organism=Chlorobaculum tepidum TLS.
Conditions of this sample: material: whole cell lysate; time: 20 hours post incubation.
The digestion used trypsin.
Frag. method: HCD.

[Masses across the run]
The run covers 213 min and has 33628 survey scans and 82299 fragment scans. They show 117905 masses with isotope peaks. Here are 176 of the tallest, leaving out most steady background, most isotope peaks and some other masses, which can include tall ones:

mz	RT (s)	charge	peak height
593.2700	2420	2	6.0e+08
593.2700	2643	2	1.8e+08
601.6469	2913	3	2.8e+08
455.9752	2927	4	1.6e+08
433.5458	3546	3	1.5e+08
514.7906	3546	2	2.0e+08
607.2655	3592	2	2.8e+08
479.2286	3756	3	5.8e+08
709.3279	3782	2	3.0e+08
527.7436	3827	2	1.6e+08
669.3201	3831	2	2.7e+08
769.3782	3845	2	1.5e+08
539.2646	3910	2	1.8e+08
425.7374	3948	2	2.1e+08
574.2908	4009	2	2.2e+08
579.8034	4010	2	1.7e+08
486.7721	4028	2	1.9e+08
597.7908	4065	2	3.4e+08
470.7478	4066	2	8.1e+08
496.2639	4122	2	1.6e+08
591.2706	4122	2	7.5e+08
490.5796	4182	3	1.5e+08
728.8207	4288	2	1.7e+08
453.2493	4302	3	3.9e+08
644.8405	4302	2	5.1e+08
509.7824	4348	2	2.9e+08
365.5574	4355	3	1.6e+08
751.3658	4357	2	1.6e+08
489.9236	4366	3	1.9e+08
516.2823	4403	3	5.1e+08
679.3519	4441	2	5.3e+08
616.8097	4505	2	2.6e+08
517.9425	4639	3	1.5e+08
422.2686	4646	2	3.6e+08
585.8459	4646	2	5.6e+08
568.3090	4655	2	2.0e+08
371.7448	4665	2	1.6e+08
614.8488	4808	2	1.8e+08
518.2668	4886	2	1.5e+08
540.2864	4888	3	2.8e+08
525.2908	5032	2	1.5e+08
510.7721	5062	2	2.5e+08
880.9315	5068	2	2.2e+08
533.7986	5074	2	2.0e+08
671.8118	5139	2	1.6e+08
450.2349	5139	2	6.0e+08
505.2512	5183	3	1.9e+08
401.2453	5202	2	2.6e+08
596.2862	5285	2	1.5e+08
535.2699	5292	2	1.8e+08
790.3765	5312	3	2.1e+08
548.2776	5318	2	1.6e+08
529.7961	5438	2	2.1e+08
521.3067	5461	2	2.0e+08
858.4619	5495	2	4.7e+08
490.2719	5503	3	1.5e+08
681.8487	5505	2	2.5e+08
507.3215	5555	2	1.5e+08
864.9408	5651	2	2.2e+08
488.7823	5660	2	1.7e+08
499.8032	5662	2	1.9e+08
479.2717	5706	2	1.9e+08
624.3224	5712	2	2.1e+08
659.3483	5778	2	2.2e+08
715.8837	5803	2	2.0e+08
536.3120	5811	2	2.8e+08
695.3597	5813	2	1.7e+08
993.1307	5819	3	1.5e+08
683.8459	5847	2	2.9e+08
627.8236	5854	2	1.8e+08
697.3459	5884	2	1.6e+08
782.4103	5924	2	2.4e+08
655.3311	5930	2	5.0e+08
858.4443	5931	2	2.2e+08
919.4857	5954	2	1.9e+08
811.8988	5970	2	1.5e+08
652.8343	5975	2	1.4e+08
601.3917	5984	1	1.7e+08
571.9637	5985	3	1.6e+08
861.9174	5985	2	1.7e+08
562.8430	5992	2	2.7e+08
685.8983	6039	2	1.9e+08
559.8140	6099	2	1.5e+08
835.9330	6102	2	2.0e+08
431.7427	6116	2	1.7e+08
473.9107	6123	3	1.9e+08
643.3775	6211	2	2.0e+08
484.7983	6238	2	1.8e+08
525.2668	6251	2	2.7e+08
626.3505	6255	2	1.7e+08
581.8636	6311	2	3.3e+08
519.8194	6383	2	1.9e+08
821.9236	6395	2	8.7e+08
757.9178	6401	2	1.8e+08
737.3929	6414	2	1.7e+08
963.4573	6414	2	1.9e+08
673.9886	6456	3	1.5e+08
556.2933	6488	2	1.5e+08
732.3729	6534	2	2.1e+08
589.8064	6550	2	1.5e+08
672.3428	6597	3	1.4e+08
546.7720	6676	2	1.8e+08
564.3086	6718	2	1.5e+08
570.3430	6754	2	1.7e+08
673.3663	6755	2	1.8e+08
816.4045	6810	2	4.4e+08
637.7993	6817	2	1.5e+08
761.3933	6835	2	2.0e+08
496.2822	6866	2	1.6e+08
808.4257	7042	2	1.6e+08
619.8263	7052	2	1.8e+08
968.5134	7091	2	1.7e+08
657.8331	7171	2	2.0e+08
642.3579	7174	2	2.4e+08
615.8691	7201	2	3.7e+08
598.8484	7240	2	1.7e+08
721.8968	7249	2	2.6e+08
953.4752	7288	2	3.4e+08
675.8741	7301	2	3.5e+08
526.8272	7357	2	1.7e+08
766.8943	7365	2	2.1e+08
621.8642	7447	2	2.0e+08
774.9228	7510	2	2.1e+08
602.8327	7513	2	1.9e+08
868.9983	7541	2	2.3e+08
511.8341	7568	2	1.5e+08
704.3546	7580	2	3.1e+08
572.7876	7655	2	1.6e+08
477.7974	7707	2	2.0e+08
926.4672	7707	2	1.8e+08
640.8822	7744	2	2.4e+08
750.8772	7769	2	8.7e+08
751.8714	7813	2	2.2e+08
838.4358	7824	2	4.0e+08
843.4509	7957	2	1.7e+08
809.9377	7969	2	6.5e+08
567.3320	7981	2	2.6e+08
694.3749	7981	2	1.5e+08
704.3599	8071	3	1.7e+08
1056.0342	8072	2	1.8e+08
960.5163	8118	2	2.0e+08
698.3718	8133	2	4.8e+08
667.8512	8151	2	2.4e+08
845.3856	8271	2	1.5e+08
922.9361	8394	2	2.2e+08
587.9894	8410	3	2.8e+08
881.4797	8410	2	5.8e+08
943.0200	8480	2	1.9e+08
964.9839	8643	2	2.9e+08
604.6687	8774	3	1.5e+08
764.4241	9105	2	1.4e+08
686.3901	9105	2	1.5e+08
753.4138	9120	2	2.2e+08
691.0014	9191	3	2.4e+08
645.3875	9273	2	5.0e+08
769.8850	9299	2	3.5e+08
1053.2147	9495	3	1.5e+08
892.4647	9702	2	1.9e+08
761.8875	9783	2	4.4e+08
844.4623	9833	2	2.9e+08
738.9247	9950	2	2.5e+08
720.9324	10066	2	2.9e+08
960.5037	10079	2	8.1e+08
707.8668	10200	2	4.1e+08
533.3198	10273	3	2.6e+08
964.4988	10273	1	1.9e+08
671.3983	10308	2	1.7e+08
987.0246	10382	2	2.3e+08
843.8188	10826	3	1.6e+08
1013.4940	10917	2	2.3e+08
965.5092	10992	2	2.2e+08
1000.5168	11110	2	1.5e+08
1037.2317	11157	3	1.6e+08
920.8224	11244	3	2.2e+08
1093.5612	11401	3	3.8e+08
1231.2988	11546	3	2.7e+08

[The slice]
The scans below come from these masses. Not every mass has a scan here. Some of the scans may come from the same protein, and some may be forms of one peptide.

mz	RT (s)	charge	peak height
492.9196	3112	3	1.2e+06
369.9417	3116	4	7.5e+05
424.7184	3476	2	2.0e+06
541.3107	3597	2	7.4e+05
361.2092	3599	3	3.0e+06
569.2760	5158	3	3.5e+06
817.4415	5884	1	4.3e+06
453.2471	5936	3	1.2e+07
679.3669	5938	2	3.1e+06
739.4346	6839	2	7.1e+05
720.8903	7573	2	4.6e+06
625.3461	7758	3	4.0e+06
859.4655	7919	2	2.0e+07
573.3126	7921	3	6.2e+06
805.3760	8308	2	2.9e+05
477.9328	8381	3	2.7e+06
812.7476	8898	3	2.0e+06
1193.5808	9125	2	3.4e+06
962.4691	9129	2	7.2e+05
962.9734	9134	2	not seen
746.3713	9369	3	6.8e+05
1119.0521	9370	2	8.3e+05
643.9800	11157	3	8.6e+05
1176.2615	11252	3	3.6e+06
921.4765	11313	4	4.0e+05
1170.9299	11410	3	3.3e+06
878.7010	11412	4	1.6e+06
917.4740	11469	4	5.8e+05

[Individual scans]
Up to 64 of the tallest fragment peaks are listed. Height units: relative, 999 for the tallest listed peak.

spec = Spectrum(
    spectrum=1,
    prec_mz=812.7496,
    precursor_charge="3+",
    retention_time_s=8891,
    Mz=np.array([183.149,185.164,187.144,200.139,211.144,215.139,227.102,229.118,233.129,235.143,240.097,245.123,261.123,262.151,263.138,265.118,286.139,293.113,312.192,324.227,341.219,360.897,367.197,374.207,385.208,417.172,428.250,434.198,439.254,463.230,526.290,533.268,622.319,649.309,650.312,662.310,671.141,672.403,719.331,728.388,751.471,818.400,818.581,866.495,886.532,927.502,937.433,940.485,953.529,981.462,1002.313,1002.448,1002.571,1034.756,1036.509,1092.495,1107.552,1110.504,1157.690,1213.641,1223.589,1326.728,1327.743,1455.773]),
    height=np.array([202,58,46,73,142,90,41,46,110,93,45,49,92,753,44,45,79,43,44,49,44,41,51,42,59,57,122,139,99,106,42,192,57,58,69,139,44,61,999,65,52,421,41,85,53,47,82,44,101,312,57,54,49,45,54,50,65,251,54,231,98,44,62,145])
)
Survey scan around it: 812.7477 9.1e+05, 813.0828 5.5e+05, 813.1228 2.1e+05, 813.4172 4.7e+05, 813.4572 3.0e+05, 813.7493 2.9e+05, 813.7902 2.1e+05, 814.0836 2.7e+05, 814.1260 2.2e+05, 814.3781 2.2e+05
Assigned peaks: y2 +SR (262.15), y4 +GD (434.20), y5 +V (533.27), y6 +E (662.31), y7 +G (719.33), y8 +V (818.40), y9 +Y (981.46), y10 +E (1110.50), y11 +I (1223.59), b2 +AK (200.14), b4 +VE (428.25), b7 +PLL (751.47), b8 +D (866.50), b9 +S (953.53), b11 +PY (1213.64), b12 +I (1326.73), b13 +E (1455.77), b13^2+ (728.39), y2-NH3 (245.12), y4-NH3 (417.17), y10-H2O (1092.50), int EP (227.10), int VE (229.12), int PY-CO (233.13), int YV-CO (235.14), int PY (261.12), int YV (263.14), int EY-CO (265.12), int VGE (286.14), int EY (293.11), int PYI (374.21), int VGEV (385.21), int VEPL (439.25), int PLLDS (526.29), b12 13C (1327.74)
Leading candidate: AKVEPLLDSPYIEYVGEVGDSR [0.99]
Protein: Glycosyl transferase, group 1 family protein (CT0839, Q8KE51)
Likely co-fragmented peptide: IPLTIADSDPEKGTITIIAQGVGK/3 at m/z 813.12, with b2 (211.14), b3 (324.23), y7 (672.40), y9 (886.53), y12 (1157.69)

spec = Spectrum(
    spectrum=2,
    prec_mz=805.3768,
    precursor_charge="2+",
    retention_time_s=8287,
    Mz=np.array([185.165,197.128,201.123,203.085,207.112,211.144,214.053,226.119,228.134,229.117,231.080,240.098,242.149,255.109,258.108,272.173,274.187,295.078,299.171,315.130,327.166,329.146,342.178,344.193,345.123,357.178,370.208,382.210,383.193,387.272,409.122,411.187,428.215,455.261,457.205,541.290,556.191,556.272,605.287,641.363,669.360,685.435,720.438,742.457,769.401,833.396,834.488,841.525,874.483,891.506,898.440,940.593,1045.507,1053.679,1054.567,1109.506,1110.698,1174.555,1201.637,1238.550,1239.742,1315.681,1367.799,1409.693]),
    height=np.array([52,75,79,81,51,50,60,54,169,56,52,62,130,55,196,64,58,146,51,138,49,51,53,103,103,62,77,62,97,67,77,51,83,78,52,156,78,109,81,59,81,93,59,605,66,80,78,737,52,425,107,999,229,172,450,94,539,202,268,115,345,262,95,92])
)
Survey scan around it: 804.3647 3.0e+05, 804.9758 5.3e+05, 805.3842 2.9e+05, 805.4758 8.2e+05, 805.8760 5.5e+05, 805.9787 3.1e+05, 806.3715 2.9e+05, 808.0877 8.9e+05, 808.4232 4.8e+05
Assigned peaks: y2 +VR (274.19), y3 +L (387.27), y6 +FSV (720.44), y7 +N (834.49), y8 +G (891.51), y9 +Y (1054.57), y10 +F (1201.64), y11 +N (1315.68), b2 +M[Oxidation]M[Oxidation] (295.08), b3 +N (409.12), b4 +F (556.19), y8-NH3 (874.48), b2-CH4SO (231.08), b3-CH4SO (345.12)
Leading candidate: M[Oxidation]M[Oxidation]NFYGNFSVLVR [0.99]
Protein: Probable glycine dehydrogenase (decarboxylating) subunit 2 (gcvPB, Q8KAN3)

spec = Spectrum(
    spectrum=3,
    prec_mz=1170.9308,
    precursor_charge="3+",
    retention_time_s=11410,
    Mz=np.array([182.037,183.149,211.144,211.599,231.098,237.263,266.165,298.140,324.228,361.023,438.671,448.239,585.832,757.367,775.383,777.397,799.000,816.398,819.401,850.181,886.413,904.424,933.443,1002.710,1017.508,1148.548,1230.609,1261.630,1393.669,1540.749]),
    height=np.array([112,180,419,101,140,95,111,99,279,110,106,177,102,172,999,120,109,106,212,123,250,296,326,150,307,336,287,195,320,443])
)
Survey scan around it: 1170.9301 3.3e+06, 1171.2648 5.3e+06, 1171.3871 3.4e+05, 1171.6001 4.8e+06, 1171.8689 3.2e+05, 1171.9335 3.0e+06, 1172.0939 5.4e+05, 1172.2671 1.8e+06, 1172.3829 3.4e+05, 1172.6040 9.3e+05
Assigned peaks: y4 (448.24), y7 +PTE (775.38), y8 +E (904.42), y9 +I (1017.51), y10 +M (1148.55), y11 +L (1261.63), b8 (933.44), b11 +PTV (1230.61), b12 +Y (1393.67), b13 +F (1540.75), b14^2+ +P (819.40), y7-H2O (757.37), y8-H2O (886.41), int PL-CO (183.15), int PL (211.14), int TE (231.10), int PLI (324.23)
Leading candidate: LLDYGYHAPTVYFPLIVSEALMIEPTETEAK [0.90]
Protein: Probable glycine dehydrogenase (decarboxylating) subunit 2 (gcvPB, Q8KAN3)

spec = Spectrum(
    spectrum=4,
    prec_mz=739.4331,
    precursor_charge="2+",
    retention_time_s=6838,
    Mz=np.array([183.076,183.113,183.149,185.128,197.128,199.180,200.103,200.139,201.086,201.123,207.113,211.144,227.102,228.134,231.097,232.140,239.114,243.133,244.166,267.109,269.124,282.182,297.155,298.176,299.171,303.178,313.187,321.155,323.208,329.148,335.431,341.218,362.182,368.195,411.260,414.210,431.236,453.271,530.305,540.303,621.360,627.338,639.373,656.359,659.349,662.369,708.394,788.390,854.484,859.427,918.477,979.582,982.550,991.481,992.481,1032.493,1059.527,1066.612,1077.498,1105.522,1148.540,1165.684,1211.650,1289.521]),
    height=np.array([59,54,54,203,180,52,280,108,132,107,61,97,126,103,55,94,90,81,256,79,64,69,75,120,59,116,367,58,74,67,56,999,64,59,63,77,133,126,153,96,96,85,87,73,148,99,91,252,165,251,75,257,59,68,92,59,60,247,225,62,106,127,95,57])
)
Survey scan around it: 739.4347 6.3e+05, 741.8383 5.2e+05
Assigned peaks: y2 +PK (244.17), y3 +P (341.22), y6 +ESV (656.36), y9 +PLI (979.58), y10 +S (1066.61), y11 +V (1165.68), b2 +IA (185.13), b3 +Q (313.19), y3-H2O (323.21), int SPL (298.18), int AQV (299.17), int SPLI (411.26), int PLIE (453.27), int PLIES (540.30), int PLIESV (639.37)
Leading candidate: IAQVSPLIESVPPK [0.99]
Protein: Glycosyl transferase, group 1 family protein (CT0839, Q8KE51)

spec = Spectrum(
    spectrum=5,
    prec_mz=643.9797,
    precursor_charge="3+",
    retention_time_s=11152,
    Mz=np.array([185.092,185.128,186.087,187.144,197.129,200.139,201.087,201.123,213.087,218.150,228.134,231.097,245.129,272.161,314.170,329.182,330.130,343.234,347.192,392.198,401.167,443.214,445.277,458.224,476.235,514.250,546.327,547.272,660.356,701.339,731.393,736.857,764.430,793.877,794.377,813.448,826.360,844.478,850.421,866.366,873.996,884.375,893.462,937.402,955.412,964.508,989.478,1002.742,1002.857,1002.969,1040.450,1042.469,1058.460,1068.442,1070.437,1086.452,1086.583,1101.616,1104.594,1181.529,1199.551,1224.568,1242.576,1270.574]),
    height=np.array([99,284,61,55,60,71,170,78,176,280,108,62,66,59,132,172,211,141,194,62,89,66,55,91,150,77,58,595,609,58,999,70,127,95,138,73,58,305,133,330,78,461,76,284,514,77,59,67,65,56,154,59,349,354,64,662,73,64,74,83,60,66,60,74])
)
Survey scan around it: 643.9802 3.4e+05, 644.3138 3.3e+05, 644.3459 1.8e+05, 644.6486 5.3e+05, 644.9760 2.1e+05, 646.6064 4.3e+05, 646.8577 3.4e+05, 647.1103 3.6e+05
Assigned peaks: y2 +AK (218.15), y3 +E (347.19), y4 +E (476.24), y5 +A (547.27), y6 +I (660.36), y7 +A (731.39), y8 +I (844.48), y13^2+ (701.34), y14^2+ +A (736.86), y15^2+ +N (793.88), y16^2+ +L (850.42), b2 +ET (231.10), b4 +LN (458.22), b8 (884.38), b9 +A (955.41), b10 +M (1086.45), b12 +IA (1270.57), y2-H2O (200.14), y2-NH3 (201.12), y3-H2O (329.18), b2-H2O (213.09), b8-H2O (866.37), b9-H2O (937.40), b10-H2O (1068.44), b11-H2O (1181.53), a10 (1058.46), a12 (1242.58), int IA (185.13), int NA (186.09), int AE (201.09), int LN (228.13), int IAE (314.17), int AEE (330.13), int AEEA (401.17), int IAEE (443.21), y15^2+ 13C (794.38)
Leading candidate: ETLNAFADAMIAIAEEAK with a sodium ion in place of a proton (+21.982 Da) (unlocalised) [0.90]
Protein: Probable glycine dehydrogenase (decarboxylating) subunit 2 (gcvPB, Q8KAN3)

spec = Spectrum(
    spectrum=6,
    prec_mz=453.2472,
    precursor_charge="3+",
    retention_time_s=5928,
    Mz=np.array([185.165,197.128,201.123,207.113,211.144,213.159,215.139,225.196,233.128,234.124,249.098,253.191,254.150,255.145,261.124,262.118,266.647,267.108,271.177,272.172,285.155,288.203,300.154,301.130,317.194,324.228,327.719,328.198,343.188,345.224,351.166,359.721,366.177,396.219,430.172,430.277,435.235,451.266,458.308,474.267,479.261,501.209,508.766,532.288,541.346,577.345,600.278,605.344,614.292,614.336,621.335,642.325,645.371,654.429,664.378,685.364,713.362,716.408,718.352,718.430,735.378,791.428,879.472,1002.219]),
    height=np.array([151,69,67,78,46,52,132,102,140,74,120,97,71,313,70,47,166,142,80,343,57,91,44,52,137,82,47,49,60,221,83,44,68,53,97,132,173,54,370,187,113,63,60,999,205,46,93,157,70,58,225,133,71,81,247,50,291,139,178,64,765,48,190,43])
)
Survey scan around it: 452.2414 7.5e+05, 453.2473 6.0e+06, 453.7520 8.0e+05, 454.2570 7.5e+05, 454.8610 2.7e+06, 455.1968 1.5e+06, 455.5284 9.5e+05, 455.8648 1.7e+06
Assigned peaks: y2 +PR (272.17), y3 +Y (435.24), y4 +P (532.29), y4^2+ (266.65), y5 +L (645.37), y6 +A (716.41), y7 +Y (879.47), y8^2+ +H (508.77), b2 +LV (213.16), b4 +EH (479.26), b5 +Y (642.33), b6 +A (713.36), y2-NH3 (255.15), a2 (185.17), a4 (451.27), a6 (685.36), int VEH (366.18), int EHY (430.17), int EHYA (501.21)
Leading candidate: LVEHYALPYPR [0.99]
Protein: Probable glycine dehydrogenase (decarboxylating) subunit 2 (gcvPB, Q8KAN3)

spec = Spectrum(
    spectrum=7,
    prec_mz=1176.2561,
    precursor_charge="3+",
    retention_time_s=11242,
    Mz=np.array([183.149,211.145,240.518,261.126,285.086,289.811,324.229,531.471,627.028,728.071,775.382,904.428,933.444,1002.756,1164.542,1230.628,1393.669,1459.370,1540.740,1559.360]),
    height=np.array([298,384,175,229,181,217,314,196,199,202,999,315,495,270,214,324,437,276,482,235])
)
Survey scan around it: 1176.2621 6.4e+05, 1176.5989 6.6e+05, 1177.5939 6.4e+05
Compared with scan 3, the neutral mass is about 15.98 Da heavier. Shared peaks include scan 3's b8, b12, b13, y7 and y8. Moved by the same mass: scan 3's y10 to 1164.54.
Assigned peaks: y7 (775.38), y8 +E (904.43), y10 +M[Oxidation]I (1164.54), b8 (933.44), b12 (1393.67), b13 +F (1540.74), int PL-CO (183.15), int PL (211.15), int LM[Oxidation] (261.13), int PLI (324.23)
Leading candidate: LLDYGYHAPTVYFPLIVSEALM[Oxidation]IEPTETEAK [0.60]; something unlisted [0.40]
Protein: Probable glycine dehydrogenase (decarboxylating) subunit 2 (gcvPB, Q8KAN3), if the peptide is right

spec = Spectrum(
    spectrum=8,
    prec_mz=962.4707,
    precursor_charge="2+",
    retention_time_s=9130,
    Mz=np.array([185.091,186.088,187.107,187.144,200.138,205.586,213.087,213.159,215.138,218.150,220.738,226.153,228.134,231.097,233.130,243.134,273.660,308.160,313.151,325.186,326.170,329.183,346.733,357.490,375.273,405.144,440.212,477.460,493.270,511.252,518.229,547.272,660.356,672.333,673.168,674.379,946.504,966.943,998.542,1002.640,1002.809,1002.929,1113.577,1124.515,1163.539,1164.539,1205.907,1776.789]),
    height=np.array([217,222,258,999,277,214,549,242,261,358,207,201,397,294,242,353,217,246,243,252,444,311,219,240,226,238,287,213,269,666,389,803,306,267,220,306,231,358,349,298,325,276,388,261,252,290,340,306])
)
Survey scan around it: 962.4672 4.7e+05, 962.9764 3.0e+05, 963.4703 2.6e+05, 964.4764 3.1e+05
Against scan 5, this peptide measures about 5.99 Da lighter. Recurring here: scan 5's b2, y2, y5 and y6.
Assigned peaks: y2 +AK (218.15), y5 +AEE (547.27), y6 +I (660.36), b2 +ET (231.10), y2-H2O (200.14), y3-H2O (329.18), y11-CH4SO (1113.58), b2-H2O (213.09), b3-H2O (326.17), b4-H2O (440.21), b5-H2O (511.25), int ADAM[Oxidation] (405.14)
Leading candidate: ETLNAFADAM[Oxidation]IAIAEEAK [0.60]; something unlisted [0.40]
Protein: Probable glycine dehydrogenase (decarboxylating) subunit 2 (gcvPB, Q8KAN3), if the peptide is right

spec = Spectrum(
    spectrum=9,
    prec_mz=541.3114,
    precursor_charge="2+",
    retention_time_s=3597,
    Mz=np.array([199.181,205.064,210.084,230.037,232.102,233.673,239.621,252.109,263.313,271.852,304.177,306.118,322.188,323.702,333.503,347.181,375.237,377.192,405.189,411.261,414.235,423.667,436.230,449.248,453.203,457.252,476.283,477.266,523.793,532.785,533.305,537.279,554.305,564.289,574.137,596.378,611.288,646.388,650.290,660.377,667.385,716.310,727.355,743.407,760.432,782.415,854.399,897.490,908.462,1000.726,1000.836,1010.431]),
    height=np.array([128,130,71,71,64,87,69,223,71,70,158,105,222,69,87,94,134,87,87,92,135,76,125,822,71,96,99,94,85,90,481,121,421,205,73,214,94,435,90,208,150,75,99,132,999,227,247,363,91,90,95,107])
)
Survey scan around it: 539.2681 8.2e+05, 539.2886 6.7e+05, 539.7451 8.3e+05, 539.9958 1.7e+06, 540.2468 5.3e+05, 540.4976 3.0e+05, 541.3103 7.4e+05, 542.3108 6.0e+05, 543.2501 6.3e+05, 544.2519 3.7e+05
Assigned peaks: y3 +ISR (375.24), y4 +T (476.28), y5 +G (533.31), y6 +I (646.39), y6^2+ (323.70), y7 +N (760.43), y8 +H (897.49), y8^2+ (449.25), b3 +AIH (322.19), b4 +N (436.23), y7-NH3 (743.41), b3-H2O (304.18), int HN (252.11)
Leading candidate: AIHNIGTISR [0.99]
Protein: Glycosyl transferase, group 1 family protein (CT0839, Q8KE51)
Likely co-fragmented peptide: GLKDLPPNAR/2 at m/z 540.81, with b4 (414.24), y4 (457.25), y5 (554.31), y6 (667.39), y7 (782.42)

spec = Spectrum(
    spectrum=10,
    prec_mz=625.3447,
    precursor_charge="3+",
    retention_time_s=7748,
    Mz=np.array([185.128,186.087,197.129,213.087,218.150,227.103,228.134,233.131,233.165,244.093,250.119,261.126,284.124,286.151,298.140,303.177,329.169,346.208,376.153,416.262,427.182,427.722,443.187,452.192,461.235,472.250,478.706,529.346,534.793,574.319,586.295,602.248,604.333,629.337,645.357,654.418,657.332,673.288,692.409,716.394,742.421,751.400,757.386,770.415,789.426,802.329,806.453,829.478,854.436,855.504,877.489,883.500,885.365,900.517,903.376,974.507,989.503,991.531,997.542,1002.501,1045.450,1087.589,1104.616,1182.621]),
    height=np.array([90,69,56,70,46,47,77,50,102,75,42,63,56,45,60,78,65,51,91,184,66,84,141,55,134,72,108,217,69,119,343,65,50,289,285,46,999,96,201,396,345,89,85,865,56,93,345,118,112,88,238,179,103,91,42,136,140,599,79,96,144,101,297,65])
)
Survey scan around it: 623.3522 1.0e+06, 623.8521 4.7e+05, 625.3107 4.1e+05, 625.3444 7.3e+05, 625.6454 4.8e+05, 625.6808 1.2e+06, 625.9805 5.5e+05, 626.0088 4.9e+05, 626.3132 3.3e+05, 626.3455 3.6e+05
Assigned peaks: y2 +QR (303.18), y3 +L (416.26), y4 +L (529.35), y5 +Y (692.41), y6 +N (806.45), y7 +A (877.49), y8 +N (991.53), y9 +I (1104.62), b4 (472.25), b5 +N (586.30), b6 +A (657.33), b6^2+ (329.17), b7 +I (770.42), b8 +I (883.50), b9 +N (997.54), b10^2+ +A (534.79), b11 +N (1182.62), y2-NH3 (286.15), y6-NH3 (789.43), y8-NH3 (974.51), y9-NH3 (1087.59), a6 (629.34), a7 (742.42), a8 (855.50), int AI (185.13), int NA (186.09), int IN (228.13), int EN (244.09)
Leading candidate: RVSENAIINANYLLQR [0.99]
Protein: Probable glycine dehydrogenase (decarboxylating) subunit 2 (gcvPB, Q8KAN3)

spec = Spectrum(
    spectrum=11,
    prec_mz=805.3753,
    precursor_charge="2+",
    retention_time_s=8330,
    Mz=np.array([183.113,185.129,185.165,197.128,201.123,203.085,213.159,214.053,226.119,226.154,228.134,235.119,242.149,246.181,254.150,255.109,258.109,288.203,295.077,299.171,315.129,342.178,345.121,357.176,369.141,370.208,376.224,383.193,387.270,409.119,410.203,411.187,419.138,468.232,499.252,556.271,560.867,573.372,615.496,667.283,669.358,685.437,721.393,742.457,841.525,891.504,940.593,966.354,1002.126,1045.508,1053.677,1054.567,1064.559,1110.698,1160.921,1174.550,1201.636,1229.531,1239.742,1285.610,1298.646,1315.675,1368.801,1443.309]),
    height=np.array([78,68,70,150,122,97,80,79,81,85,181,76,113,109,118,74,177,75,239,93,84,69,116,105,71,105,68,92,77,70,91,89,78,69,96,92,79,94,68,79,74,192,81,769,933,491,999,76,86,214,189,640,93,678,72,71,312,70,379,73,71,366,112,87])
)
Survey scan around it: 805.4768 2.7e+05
Same precursor as scan 2. The peaks in common include scan 2's b2, b3, y3, y8, y9, y10 and y11.
Assigned peaks: y3 +LVR (387.27), y5 +SV (573.37), y8 +GNF (891.50), y9 +Y (1054.57), y10 +F (1201.64), y11 +N (1315.68), b2 +M[Oxidation]M[Oxidation] (295.08), b3 +N (409.12), y11-NH3 (1298.65), b3-CH4SO (345.12)
Leading candidate: M[Oxidation]M[Oxidation]NFYGNFSVLVR [0.99]
Protein: Probable glycine dehydrogenase (decarboxylating) subunit 2 (gcvPB, Q8KAN3)

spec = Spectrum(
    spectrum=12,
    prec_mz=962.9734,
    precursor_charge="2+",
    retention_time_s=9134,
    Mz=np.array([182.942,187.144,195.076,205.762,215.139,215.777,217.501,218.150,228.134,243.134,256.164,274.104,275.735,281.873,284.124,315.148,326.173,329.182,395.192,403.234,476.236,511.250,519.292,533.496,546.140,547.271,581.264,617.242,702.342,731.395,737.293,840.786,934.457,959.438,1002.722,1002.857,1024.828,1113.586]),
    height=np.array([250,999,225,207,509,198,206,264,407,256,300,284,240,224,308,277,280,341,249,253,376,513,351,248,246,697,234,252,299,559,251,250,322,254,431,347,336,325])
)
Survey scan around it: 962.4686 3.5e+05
Assigned peaks: y2 +AK (218.15), y4 +EE (476.24), y5 +A (547.27), y7 +AI (731.40), y3-H2O (329.18), b3-H2O (326.17), b5-H2O (511.25), int AIA (256.16)
Leading candidate: ETLNAFADAM[Oxidation]IAIAEEAK selected as M+1 [0.60]; something unlisted [0.40]
Protein: Probable glycine dehydrogenase (decarboxylating) subunit 2 (gcvPB, Q8KAN3), if the peptide is right

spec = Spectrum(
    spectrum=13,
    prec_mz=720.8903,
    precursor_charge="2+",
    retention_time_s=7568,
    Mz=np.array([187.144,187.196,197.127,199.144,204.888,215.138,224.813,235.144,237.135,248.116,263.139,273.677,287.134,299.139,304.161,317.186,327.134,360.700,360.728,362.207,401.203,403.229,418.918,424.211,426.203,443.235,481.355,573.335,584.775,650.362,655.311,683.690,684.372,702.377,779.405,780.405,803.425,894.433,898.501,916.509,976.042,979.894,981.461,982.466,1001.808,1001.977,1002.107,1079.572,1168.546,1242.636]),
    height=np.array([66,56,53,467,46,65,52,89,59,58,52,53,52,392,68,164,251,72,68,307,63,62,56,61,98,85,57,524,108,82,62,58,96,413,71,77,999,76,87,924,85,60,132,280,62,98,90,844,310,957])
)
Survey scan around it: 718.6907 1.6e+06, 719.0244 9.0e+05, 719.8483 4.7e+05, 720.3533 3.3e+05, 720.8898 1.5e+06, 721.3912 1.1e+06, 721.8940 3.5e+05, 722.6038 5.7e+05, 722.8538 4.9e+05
Assigned peaks: y2 +ER (304.16), y3 +V (403.23), y5 +GL (573.34), y6 +E (702.38), y7 +T (803.43), y8 +L (916.51), y9 +Y (1079.57), y10 +Y (1242.64), b2 +VV (199.14), b3 +Y (362.21), y2-NH3 (287.13), y6-H2O (684.37), y8-H2O (898.50), int LT-CO (187.14), int LT-H2O (197.13), int LT (215.14), int VY-CO (235.14), int VY (263.14), int YY-CO (299.14), int YY (327.13), int LTEG (401.20), int VYY (426.20)
Leading candidate: VVYYLTEGLVER [0.99]
Protein: Glycosyl transferase, group 1 family protein (CT0839, Q8KE51)

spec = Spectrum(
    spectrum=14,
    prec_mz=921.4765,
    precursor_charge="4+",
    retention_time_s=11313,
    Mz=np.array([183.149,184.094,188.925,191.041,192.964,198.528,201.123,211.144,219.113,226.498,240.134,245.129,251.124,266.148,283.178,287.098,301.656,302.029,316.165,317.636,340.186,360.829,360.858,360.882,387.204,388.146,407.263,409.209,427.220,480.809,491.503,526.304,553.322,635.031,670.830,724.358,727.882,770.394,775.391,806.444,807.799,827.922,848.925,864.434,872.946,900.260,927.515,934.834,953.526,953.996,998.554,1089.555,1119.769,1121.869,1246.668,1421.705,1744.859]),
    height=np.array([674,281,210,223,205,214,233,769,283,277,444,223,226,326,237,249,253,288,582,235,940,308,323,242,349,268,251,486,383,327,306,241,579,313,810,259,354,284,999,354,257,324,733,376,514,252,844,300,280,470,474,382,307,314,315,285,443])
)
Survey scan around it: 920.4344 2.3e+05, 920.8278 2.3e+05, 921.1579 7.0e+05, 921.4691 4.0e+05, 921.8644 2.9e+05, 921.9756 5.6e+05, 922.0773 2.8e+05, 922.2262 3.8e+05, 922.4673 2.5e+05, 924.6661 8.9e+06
Assigned peaks: y7 (775.39), b9 (1089.56), b14^2+ (848.93), b16^2+ +PL (954.00), y2-NH3 (201.12), b7-NH3 (864.43)
Leading candidate: RLLDYGYHAPTVYFPLIVSEALM[Oxidation]IEPTETEAK [0.60]; something unlisted [0.40]
Protein: Probable glycine dehydrogenase (decarboxylating) subunit 2 (gcvPB, Q8KAN3), if the peptide is right

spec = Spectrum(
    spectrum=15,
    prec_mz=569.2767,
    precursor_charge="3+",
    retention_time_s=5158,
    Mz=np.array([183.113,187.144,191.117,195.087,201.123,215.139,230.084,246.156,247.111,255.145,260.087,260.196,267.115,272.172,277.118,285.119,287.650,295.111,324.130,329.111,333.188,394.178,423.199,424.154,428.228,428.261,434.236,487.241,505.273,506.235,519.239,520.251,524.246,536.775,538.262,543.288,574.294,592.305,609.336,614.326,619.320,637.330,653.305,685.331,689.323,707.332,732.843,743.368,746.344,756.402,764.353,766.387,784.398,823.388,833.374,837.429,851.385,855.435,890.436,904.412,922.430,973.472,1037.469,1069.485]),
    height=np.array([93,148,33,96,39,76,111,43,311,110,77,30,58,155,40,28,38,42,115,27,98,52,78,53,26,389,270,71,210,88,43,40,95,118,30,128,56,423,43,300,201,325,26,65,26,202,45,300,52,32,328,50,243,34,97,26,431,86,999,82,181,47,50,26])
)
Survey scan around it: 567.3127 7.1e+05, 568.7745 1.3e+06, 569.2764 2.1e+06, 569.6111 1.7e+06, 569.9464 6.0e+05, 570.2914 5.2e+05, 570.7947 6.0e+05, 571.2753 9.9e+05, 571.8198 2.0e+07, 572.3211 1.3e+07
Assigned peaks: y2 +AR (246.16), y3 +S (333.19), y4 +T (434.24), y5 +A (505.27), y6 +S (592.31), y7 +D (707.33), y8 +G (764.35), y9 +S (851.39), y10 +A (922.43), y11 +F (1069.49), b2 +GH (195.09), b3 +E (324.13), b4 +V (423.20), b5 +T (524.25), b6 +L (637.33), b7 +F (784.40), b8 +A (855.44), y6-H2O (574.29), y6-H2O^2+ (287.65), y7-H2O (689.32), y8-H2O (746.34), y9-H2O (833.37), y10-H2O (904.41), b5-H2O (506.24), b6-H2O (619.32), b7-H2O (766.39), b8-H2O (837.43), a6 (609.34), a7 (756.40), int VT-H2O (183.11), int TL-CO (187.14), int VT (201.12), int TL (215.14), int SGD (260.09)
Leading candidate: GHEVTLFASGDSATSAR [0.99]
Protein: Glycosyl transferase, group 1 family protein (CT0839, Q8KE51)
Likely co-fragmented peptide: VM[Oxidation]FEADGVPR/2 at m/z 568.77, with b2 (247.11), y2 (272.17), b3 (394.18), y4 (428.26), y5 (543.29), y6 (614.33), y7 (743.37), y8 (890.44), y9 (1037.47)

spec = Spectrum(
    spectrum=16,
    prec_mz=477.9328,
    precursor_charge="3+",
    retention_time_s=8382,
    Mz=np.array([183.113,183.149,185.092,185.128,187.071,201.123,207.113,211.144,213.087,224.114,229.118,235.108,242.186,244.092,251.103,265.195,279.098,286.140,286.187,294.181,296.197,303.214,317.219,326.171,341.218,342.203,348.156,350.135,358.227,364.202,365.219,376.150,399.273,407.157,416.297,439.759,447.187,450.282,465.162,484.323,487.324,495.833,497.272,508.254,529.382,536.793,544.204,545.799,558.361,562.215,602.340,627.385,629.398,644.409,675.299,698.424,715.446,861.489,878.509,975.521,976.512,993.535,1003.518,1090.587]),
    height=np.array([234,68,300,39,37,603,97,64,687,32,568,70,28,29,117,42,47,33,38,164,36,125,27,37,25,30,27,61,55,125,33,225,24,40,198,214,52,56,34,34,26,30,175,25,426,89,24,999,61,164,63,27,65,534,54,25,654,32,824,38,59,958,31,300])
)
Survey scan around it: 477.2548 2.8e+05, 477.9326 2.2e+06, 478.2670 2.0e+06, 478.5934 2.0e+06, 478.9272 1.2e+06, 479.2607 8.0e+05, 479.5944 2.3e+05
Assigned peaks: y2 +KR (303.21), y3 +L (416.30), y4 +I (529.38), y4^2+ (265.20), y5 +D (644.41), y6 +A (715.45), y6^2+ (358.23), y7 +Y (878.51), y7^2+ (439.76), y8 +D (993.54), y8^2+ (497.27), y9 +P (1090.59), y9^2+ (545.80), y9^3+ (364.20), y10^2+ +L (602.34), b2 +LD (229.12), b3 +L (342.20), y2-NH3 (286.19), y3-NH3 (399.27), y5-NH3 (627.39), y6-NH3 (698.42), y7-NH3 (861.49), y8-H2O (975.52), y8-NH3 (976.51), y9-H2O^2+ (536.79), a2 (201.12), int LP-CO (183.15), int PD-CO (185.09), int AD (187.07), int YA-CO (207.11), int LP (211.14), int PD (213.09), int YA (235.11), int LK (242.19), int DY-CO (251.10), int DY (279.10), int DLP (326.17), int DYA (350.14), int PDY (376.15), int PDYA (447.19), int DYAD (465.16), int PDYAD (562.22), int PDYADI (675.30)
Leading candidate: LDLPDYADILKR [0.99]
Protein: Glycosyl transferase, group 1 family protein (CT0839, Q8KE51)

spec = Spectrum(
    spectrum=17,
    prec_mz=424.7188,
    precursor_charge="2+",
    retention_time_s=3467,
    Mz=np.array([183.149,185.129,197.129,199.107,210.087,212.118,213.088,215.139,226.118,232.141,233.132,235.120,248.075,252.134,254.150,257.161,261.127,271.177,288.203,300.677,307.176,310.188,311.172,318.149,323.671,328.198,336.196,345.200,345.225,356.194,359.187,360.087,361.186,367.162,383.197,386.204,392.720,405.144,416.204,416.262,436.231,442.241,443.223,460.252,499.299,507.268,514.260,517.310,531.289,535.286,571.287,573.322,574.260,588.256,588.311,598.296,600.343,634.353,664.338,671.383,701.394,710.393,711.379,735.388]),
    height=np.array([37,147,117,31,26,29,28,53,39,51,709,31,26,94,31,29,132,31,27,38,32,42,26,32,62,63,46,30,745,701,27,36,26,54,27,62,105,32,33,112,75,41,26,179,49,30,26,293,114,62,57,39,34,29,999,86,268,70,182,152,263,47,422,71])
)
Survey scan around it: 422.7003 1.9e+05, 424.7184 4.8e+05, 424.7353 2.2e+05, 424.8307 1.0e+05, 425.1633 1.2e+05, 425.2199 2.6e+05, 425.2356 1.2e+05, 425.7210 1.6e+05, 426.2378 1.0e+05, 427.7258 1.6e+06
Assigned peaks: y2 +LR (288.20), y3 +G (345.23), y4 +D (460.25), y5 +A (531.29), y6 +G (588.31), y7 +L (701.39), b2 +M[Oxidation]L (261.13), b3 +G (318.15), y2-NH3 (271.18), y3-NH3 (328.20), y4-H2O (442.24), y4-NH3 (443.22), y5-NH3 (514.26), y6-NH3 (571.29), b2-CH4SO (197.13), b3-CH4SO (254.15), a2 (233.13), p-CH4SO^2+ (392.72), p-NH3^2+ (416.20)
Leading candidate: M[Oxidation]LGADGLR [0.99]
Protein: Probable glycine dehydrogenase (decarboxylating) subunit 2 (gcvPB, Q8KAN3)

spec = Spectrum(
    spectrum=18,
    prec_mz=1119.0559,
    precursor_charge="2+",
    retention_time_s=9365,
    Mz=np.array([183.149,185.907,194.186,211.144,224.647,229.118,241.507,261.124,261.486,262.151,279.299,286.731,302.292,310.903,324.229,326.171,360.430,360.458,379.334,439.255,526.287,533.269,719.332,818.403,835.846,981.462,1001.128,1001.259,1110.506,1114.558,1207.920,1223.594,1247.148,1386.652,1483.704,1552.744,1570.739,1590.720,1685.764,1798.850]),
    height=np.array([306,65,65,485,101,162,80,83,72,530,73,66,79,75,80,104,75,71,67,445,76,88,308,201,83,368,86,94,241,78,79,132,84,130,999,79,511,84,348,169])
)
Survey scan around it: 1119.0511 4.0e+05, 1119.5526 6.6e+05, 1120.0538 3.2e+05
Against scan 1, this peptide measures about 199.13 Da lighter. The peaks in common include scan 1's y2, y5, y7, y8, y9, y10 and y11. Shifted by that mass: that scan's b4 to 229.12 (b2 here).
Assigned peaks: y2 +SR (262.15), y5 +VGD (533.27), y7 +GE (719.33), y8 +V (818.40), y9 +Y (981.46), y10 +E (1110.51), y11 +I (1223.59), y12 +Y (1386.65), y13 +P (1483.70), y14 +S (1570.74), y15 +D (1685.76), y16 +L (1798.85), b2 +VE (229.12), b3 +P (326.17), b4 +L (439.26), int PL-CO (183.15), int PL (211.14), int PY (261.12), int PLL (324.23), int PLLDS (526.29)
Leading candidate: VEPLLDSPYIEYVGEVGDSR [0.99]
Protein: Glycosyl transferase, group 1 family protein (CT0839, Q8KE51)

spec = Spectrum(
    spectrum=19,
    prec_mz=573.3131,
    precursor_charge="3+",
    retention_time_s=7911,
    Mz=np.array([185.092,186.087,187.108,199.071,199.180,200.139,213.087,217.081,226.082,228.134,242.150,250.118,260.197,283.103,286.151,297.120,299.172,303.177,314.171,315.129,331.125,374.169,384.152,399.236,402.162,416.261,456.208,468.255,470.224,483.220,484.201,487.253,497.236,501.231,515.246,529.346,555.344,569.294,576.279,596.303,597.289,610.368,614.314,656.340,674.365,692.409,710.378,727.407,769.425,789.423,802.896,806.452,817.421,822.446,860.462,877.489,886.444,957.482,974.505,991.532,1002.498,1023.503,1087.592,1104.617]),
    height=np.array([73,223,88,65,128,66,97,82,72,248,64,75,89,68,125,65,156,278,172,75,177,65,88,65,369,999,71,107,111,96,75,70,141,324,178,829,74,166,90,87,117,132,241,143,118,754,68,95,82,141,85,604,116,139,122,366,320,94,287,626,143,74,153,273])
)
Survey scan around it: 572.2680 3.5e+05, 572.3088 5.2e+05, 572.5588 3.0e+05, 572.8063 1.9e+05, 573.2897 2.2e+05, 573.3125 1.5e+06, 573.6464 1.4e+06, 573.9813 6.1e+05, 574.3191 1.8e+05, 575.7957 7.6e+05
Compared with scan 10, the neutral mass is about 156.09 Da lighter. Shared peaks include scan 10's y2, y3, y4, y5, y6, y7, y8 and y9. Shifted by that mass: scan 10's b6 to 501.23 (b5 here), b7 to 614.31 (b6 here).
Assigned peaks: y2 +QR (303.18), y3 +L (416.26), y4 +L (529.35), y5 +Y (692.41), y6 +N (806.45), y7 +A (877.49), y8 +N (991.53), y9 +I (1104.62), b2 +VS (187.11), b5 +ENA (501.23), b6 +I (614.31), y2-NH3 (286.15), y3-NH3 (399.24), y6-NH3 (789.42), y7-NH3 (860.46), y8-NH3 (974.51), y9-NH3 (1087.59), b5-H2O (483.22), b5-NH3 (484.20), b6-H2O (596.30), b6-NH3 (597.29), b7-NH3 (710.38), int NA (186.09), int SE-H2O (199.07), int IN-CO (200.14), int SE (217.08), int IN (228.13), int LQ (242.15), int ENA-H2O (297.12), int NAI (299.17), int ENA (315.13), int SEN (331.13), int SENA (402.16)
Leading candidate: VSENAIINANYLLQR [0.99]
Protein: Probable glycine dehydrogenase (decarboxylating) subunit 2 (gcvPB, Q8KAN3)

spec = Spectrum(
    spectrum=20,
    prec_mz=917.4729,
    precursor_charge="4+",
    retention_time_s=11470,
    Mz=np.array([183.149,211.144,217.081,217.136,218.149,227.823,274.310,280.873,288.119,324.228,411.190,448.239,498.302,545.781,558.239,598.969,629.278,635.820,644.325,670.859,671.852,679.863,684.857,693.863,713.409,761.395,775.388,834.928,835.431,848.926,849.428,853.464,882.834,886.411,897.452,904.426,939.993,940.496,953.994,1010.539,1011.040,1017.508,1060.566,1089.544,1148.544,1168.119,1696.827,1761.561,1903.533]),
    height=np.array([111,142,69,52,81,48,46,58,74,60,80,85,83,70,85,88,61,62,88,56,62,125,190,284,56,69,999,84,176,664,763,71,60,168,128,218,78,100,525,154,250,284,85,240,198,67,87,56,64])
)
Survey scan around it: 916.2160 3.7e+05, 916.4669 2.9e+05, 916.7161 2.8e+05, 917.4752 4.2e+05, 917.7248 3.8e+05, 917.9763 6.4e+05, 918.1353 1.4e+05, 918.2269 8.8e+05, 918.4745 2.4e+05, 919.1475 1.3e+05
Compared with scan 3, this peptide measures about 156.09 Da heavier. The peaks in common include that scan's y4, y7, y8, y9 and y10. Moved by the same mass, divided by the ion's charge: scan 3's b8 to 1089.54 (b9 here), b13 to 1696.83 (b14 here), b14^2+ to 897.45 (b15^2+ here).
Assigned peaks: y2 +AK (218.15), y4 +TE (448.24), y7 +PTE (775.39), y8 +E (904.43), y9 +I (1017.51), y10 +M (1148.54), b4 (498.30), b9 (1089.54), b11^2+ +PT (644.33), b12^2+ +V (693.86), b14 +YF (1696.83), b14^2+ (848.93), b15^2+ +P (897.45), b16^2+ +L (953.99), b17^2+ +I (1010.54), b20^2+ +VSE (1168.12), y8-H2O (886.41), b11-NH3^2+ (635.82), b12-H2O^2+ (684.86), int PL-CO (183.15), int PL (211.14), int SE (217.08), int SEA (288.12), int PLI (324.23), int PTETE (558.24), int PTETEA (629.28), b14^2+ 13C (849.43), b17^2+ 13C (1011.04)
Leading candidate: RLLDYGYHAPTVYFPLIVSEALMIEPTETEAK [0.90]
Protein: Probable glycine dehydrogenase (decarboxylating) subunit 2 (gcvPB, Q8KAN3)

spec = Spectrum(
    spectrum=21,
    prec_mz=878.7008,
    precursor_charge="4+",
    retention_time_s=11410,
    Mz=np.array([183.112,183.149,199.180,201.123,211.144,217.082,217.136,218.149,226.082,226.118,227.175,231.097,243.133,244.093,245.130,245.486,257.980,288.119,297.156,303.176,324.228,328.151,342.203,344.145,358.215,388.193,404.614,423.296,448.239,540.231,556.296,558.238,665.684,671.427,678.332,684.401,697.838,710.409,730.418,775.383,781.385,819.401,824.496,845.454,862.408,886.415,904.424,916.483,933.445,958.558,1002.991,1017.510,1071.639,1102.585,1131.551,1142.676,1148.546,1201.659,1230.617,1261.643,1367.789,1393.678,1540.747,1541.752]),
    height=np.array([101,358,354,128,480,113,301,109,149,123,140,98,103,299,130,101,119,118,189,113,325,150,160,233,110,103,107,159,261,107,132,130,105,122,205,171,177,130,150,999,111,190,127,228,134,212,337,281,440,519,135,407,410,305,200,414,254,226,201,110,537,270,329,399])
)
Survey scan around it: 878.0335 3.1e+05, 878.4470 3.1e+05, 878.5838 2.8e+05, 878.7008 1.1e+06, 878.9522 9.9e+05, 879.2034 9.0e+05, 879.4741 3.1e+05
Assigned peaks: y2 +AK (218.15), y4 +TE (448.24), y6 +TE (678.33), y7 +P (775.38), y7^2+ (388.19), y8 +E (904.42), y9 +I (1017.51), y10 +M (1148.55), y11 +L (1261.64), b2 +LL (227.18), b3 +D (342.20), b7 (862.41), b8 +A (933.45), b10 +PT (1131.55), b11 +V (1230.62), b12 +Y (1393.68), b13 +F (1540.75), b14^2+ +P (819.40), y2-NH3 (201.12), y8-H2O (886.42), a2 (199.18), int SEA (288.12), int PLI (324.23), int EPT (328.15), int FPL (358.22), int PLIV (423.30), int PTETE (558.24), b13 13C (1541.75)
Leading candidate: LLDYGYHAPTVYFPLIVSEALMIEPTETEAK selected as M+1 [0.99]
Protein: Probable glycine dehydrogenase (decarboxylating) subunit 2 (gcvPB, Q8KAN3)

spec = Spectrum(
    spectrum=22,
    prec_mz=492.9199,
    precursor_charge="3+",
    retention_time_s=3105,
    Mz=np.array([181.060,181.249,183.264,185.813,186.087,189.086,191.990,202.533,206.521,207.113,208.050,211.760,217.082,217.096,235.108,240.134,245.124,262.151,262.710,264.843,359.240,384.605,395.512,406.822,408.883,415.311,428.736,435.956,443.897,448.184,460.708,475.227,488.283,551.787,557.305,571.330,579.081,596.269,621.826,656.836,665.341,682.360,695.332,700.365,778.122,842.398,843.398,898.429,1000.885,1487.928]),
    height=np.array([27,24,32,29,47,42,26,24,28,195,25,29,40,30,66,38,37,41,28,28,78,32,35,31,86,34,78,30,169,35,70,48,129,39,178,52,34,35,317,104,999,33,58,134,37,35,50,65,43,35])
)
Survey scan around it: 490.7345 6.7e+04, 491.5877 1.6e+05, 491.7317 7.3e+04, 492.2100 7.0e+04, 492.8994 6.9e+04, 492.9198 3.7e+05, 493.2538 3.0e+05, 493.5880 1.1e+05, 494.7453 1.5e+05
Assigned peaks: y3 +AIR (359.24), y4 +E (488.28), y6 +PD (700.37), y7^2+ +R (428.74), y9^2+ +EK (557.31), y10^2+ +E (621.83), y11^2+ +S (665.34), y11^3+ (443.90), b2 +FS (235.11), b2-H2O (217.10), a2 (207.11), int SE-CO (189.09), int SE (217.08)
Leading candidate: FSEEKRPDEAIR [0.99]
Protein: Glycosyl transferase, group 1 family protein (CT0839, Q8KE51)

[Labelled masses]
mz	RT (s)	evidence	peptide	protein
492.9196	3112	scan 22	FSEEKRPDEAIR	Glycosyl transferase, group 1 family protein (Q8KE51)
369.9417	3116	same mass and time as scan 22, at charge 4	FSEEKRPDEAIR	Glycosyl transferase, group 1 family protein (Q8KE51)
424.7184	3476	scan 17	M[Oxidation]LGADGLR	gcvPB
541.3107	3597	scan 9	AIHNIGTISR	Glycosyl transferase, group 1 family protein (Q8KE51)
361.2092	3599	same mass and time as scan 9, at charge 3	AIHNIGTISR	Glycosyl transferase, group 1 family protein (Q8KE51)
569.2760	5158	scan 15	GHEVTLFASGDSATSAR	Glycosyl transferase, group 1 family protein (Q8KE51)
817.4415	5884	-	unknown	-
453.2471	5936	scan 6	LVEHYALPYPR	gcvPB
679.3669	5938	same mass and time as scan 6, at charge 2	LVEHYALPYPR	gcvPB
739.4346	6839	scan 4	IAQVSPLIESVPPK	Glycosyl transferase, group 1 family protein (Q8KE51)
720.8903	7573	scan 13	VVYYLTEGLVER	Glycosyl transferase, group 1 family protein (Q8KE51)
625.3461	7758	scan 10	RVSENAIINANYLLQR	gcvPB
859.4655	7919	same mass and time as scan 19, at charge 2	VSENAIINANYLLQR	gcvPB
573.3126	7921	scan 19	VSENAIINANYLLQR	gcvPB
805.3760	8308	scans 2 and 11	M[Oxidation]M[Oxidation]NFYGNFSVLVR	gcvPB
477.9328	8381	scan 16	LDLPDYADILKR	Glycosyl transferase, group 1 family protein (Q8KE51)
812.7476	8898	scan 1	AKVEPLLDSPYIEYVGEVGDSR	Glycosyl transferase, group 1 family protein (Q8KE51)
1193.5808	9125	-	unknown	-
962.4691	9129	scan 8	ETLNAFADAM[Oxidation]IAIAEEAK (uncertain)	gcvPB, if the peptide is right
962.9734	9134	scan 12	ETLNAFADAM[Oxidation]IAIAEEAK selected as M+1 (uncertain)	gcvPB, if the peptide is right
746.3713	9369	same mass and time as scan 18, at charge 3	VEPLLDSPYIEYVGEVGDSR	Glycosyl transferase, group 1 family protein (Q8KE51)
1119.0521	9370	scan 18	VEPLLDSPYIEYVGEVGDSR	Glycosyl transferase, group 1 family protein (Q8KE51)
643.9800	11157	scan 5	ETLNAFADAMIAIAEEAK + a sodium ion in place of a proton (+21.982 Da) (site open)	gcvPB
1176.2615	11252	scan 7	LLDYGYHAPTVYFPLIVSEALM[Oxidation]IEPTETEAK (uncertain)	gcvPB, if the peptide is right
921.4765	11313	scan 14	RLLDYGYHAPTVYFPLIVSEALM[Oxidation]IEPTETEAK (uncertain)	gcvPB, if the peptide is right
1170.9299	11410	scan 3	LLDYGYHAPTVYFPLIVSEALMIEPTETEAK	gcvPB
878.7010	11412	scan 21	LLDYGYHAPTVYFPLIVSEALMIEPTETEAK selected as M+1	gcvPB
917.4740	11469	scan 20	RLLDYGYHAPTVYFPLIVSEALMIEPTETEAK	gcvPB

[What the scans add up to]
- Scans 1, 4, 9, 13, 15, 16, 18 and 22: 8 peptides of Glycosyl transferase, group 1 family protein (CT0839, Q8KE51). These scans cover residues 6-19, 27-55, 122-133, 184-195, 220-241 and 306-315 of its 356 residues.
- Scans 2, 3, 5, 6, 10, 11, 17, 19, 20 and 21: 8 peptides of Probable glycine dehydrogenase (decarboxylating) subunit 2 (gcvPB, Q8KAN3). These scans cover residues 324-336, 343-377 and 404-453 of its 486 residues. Scans 7, 8, 12 and 14 may belong here too.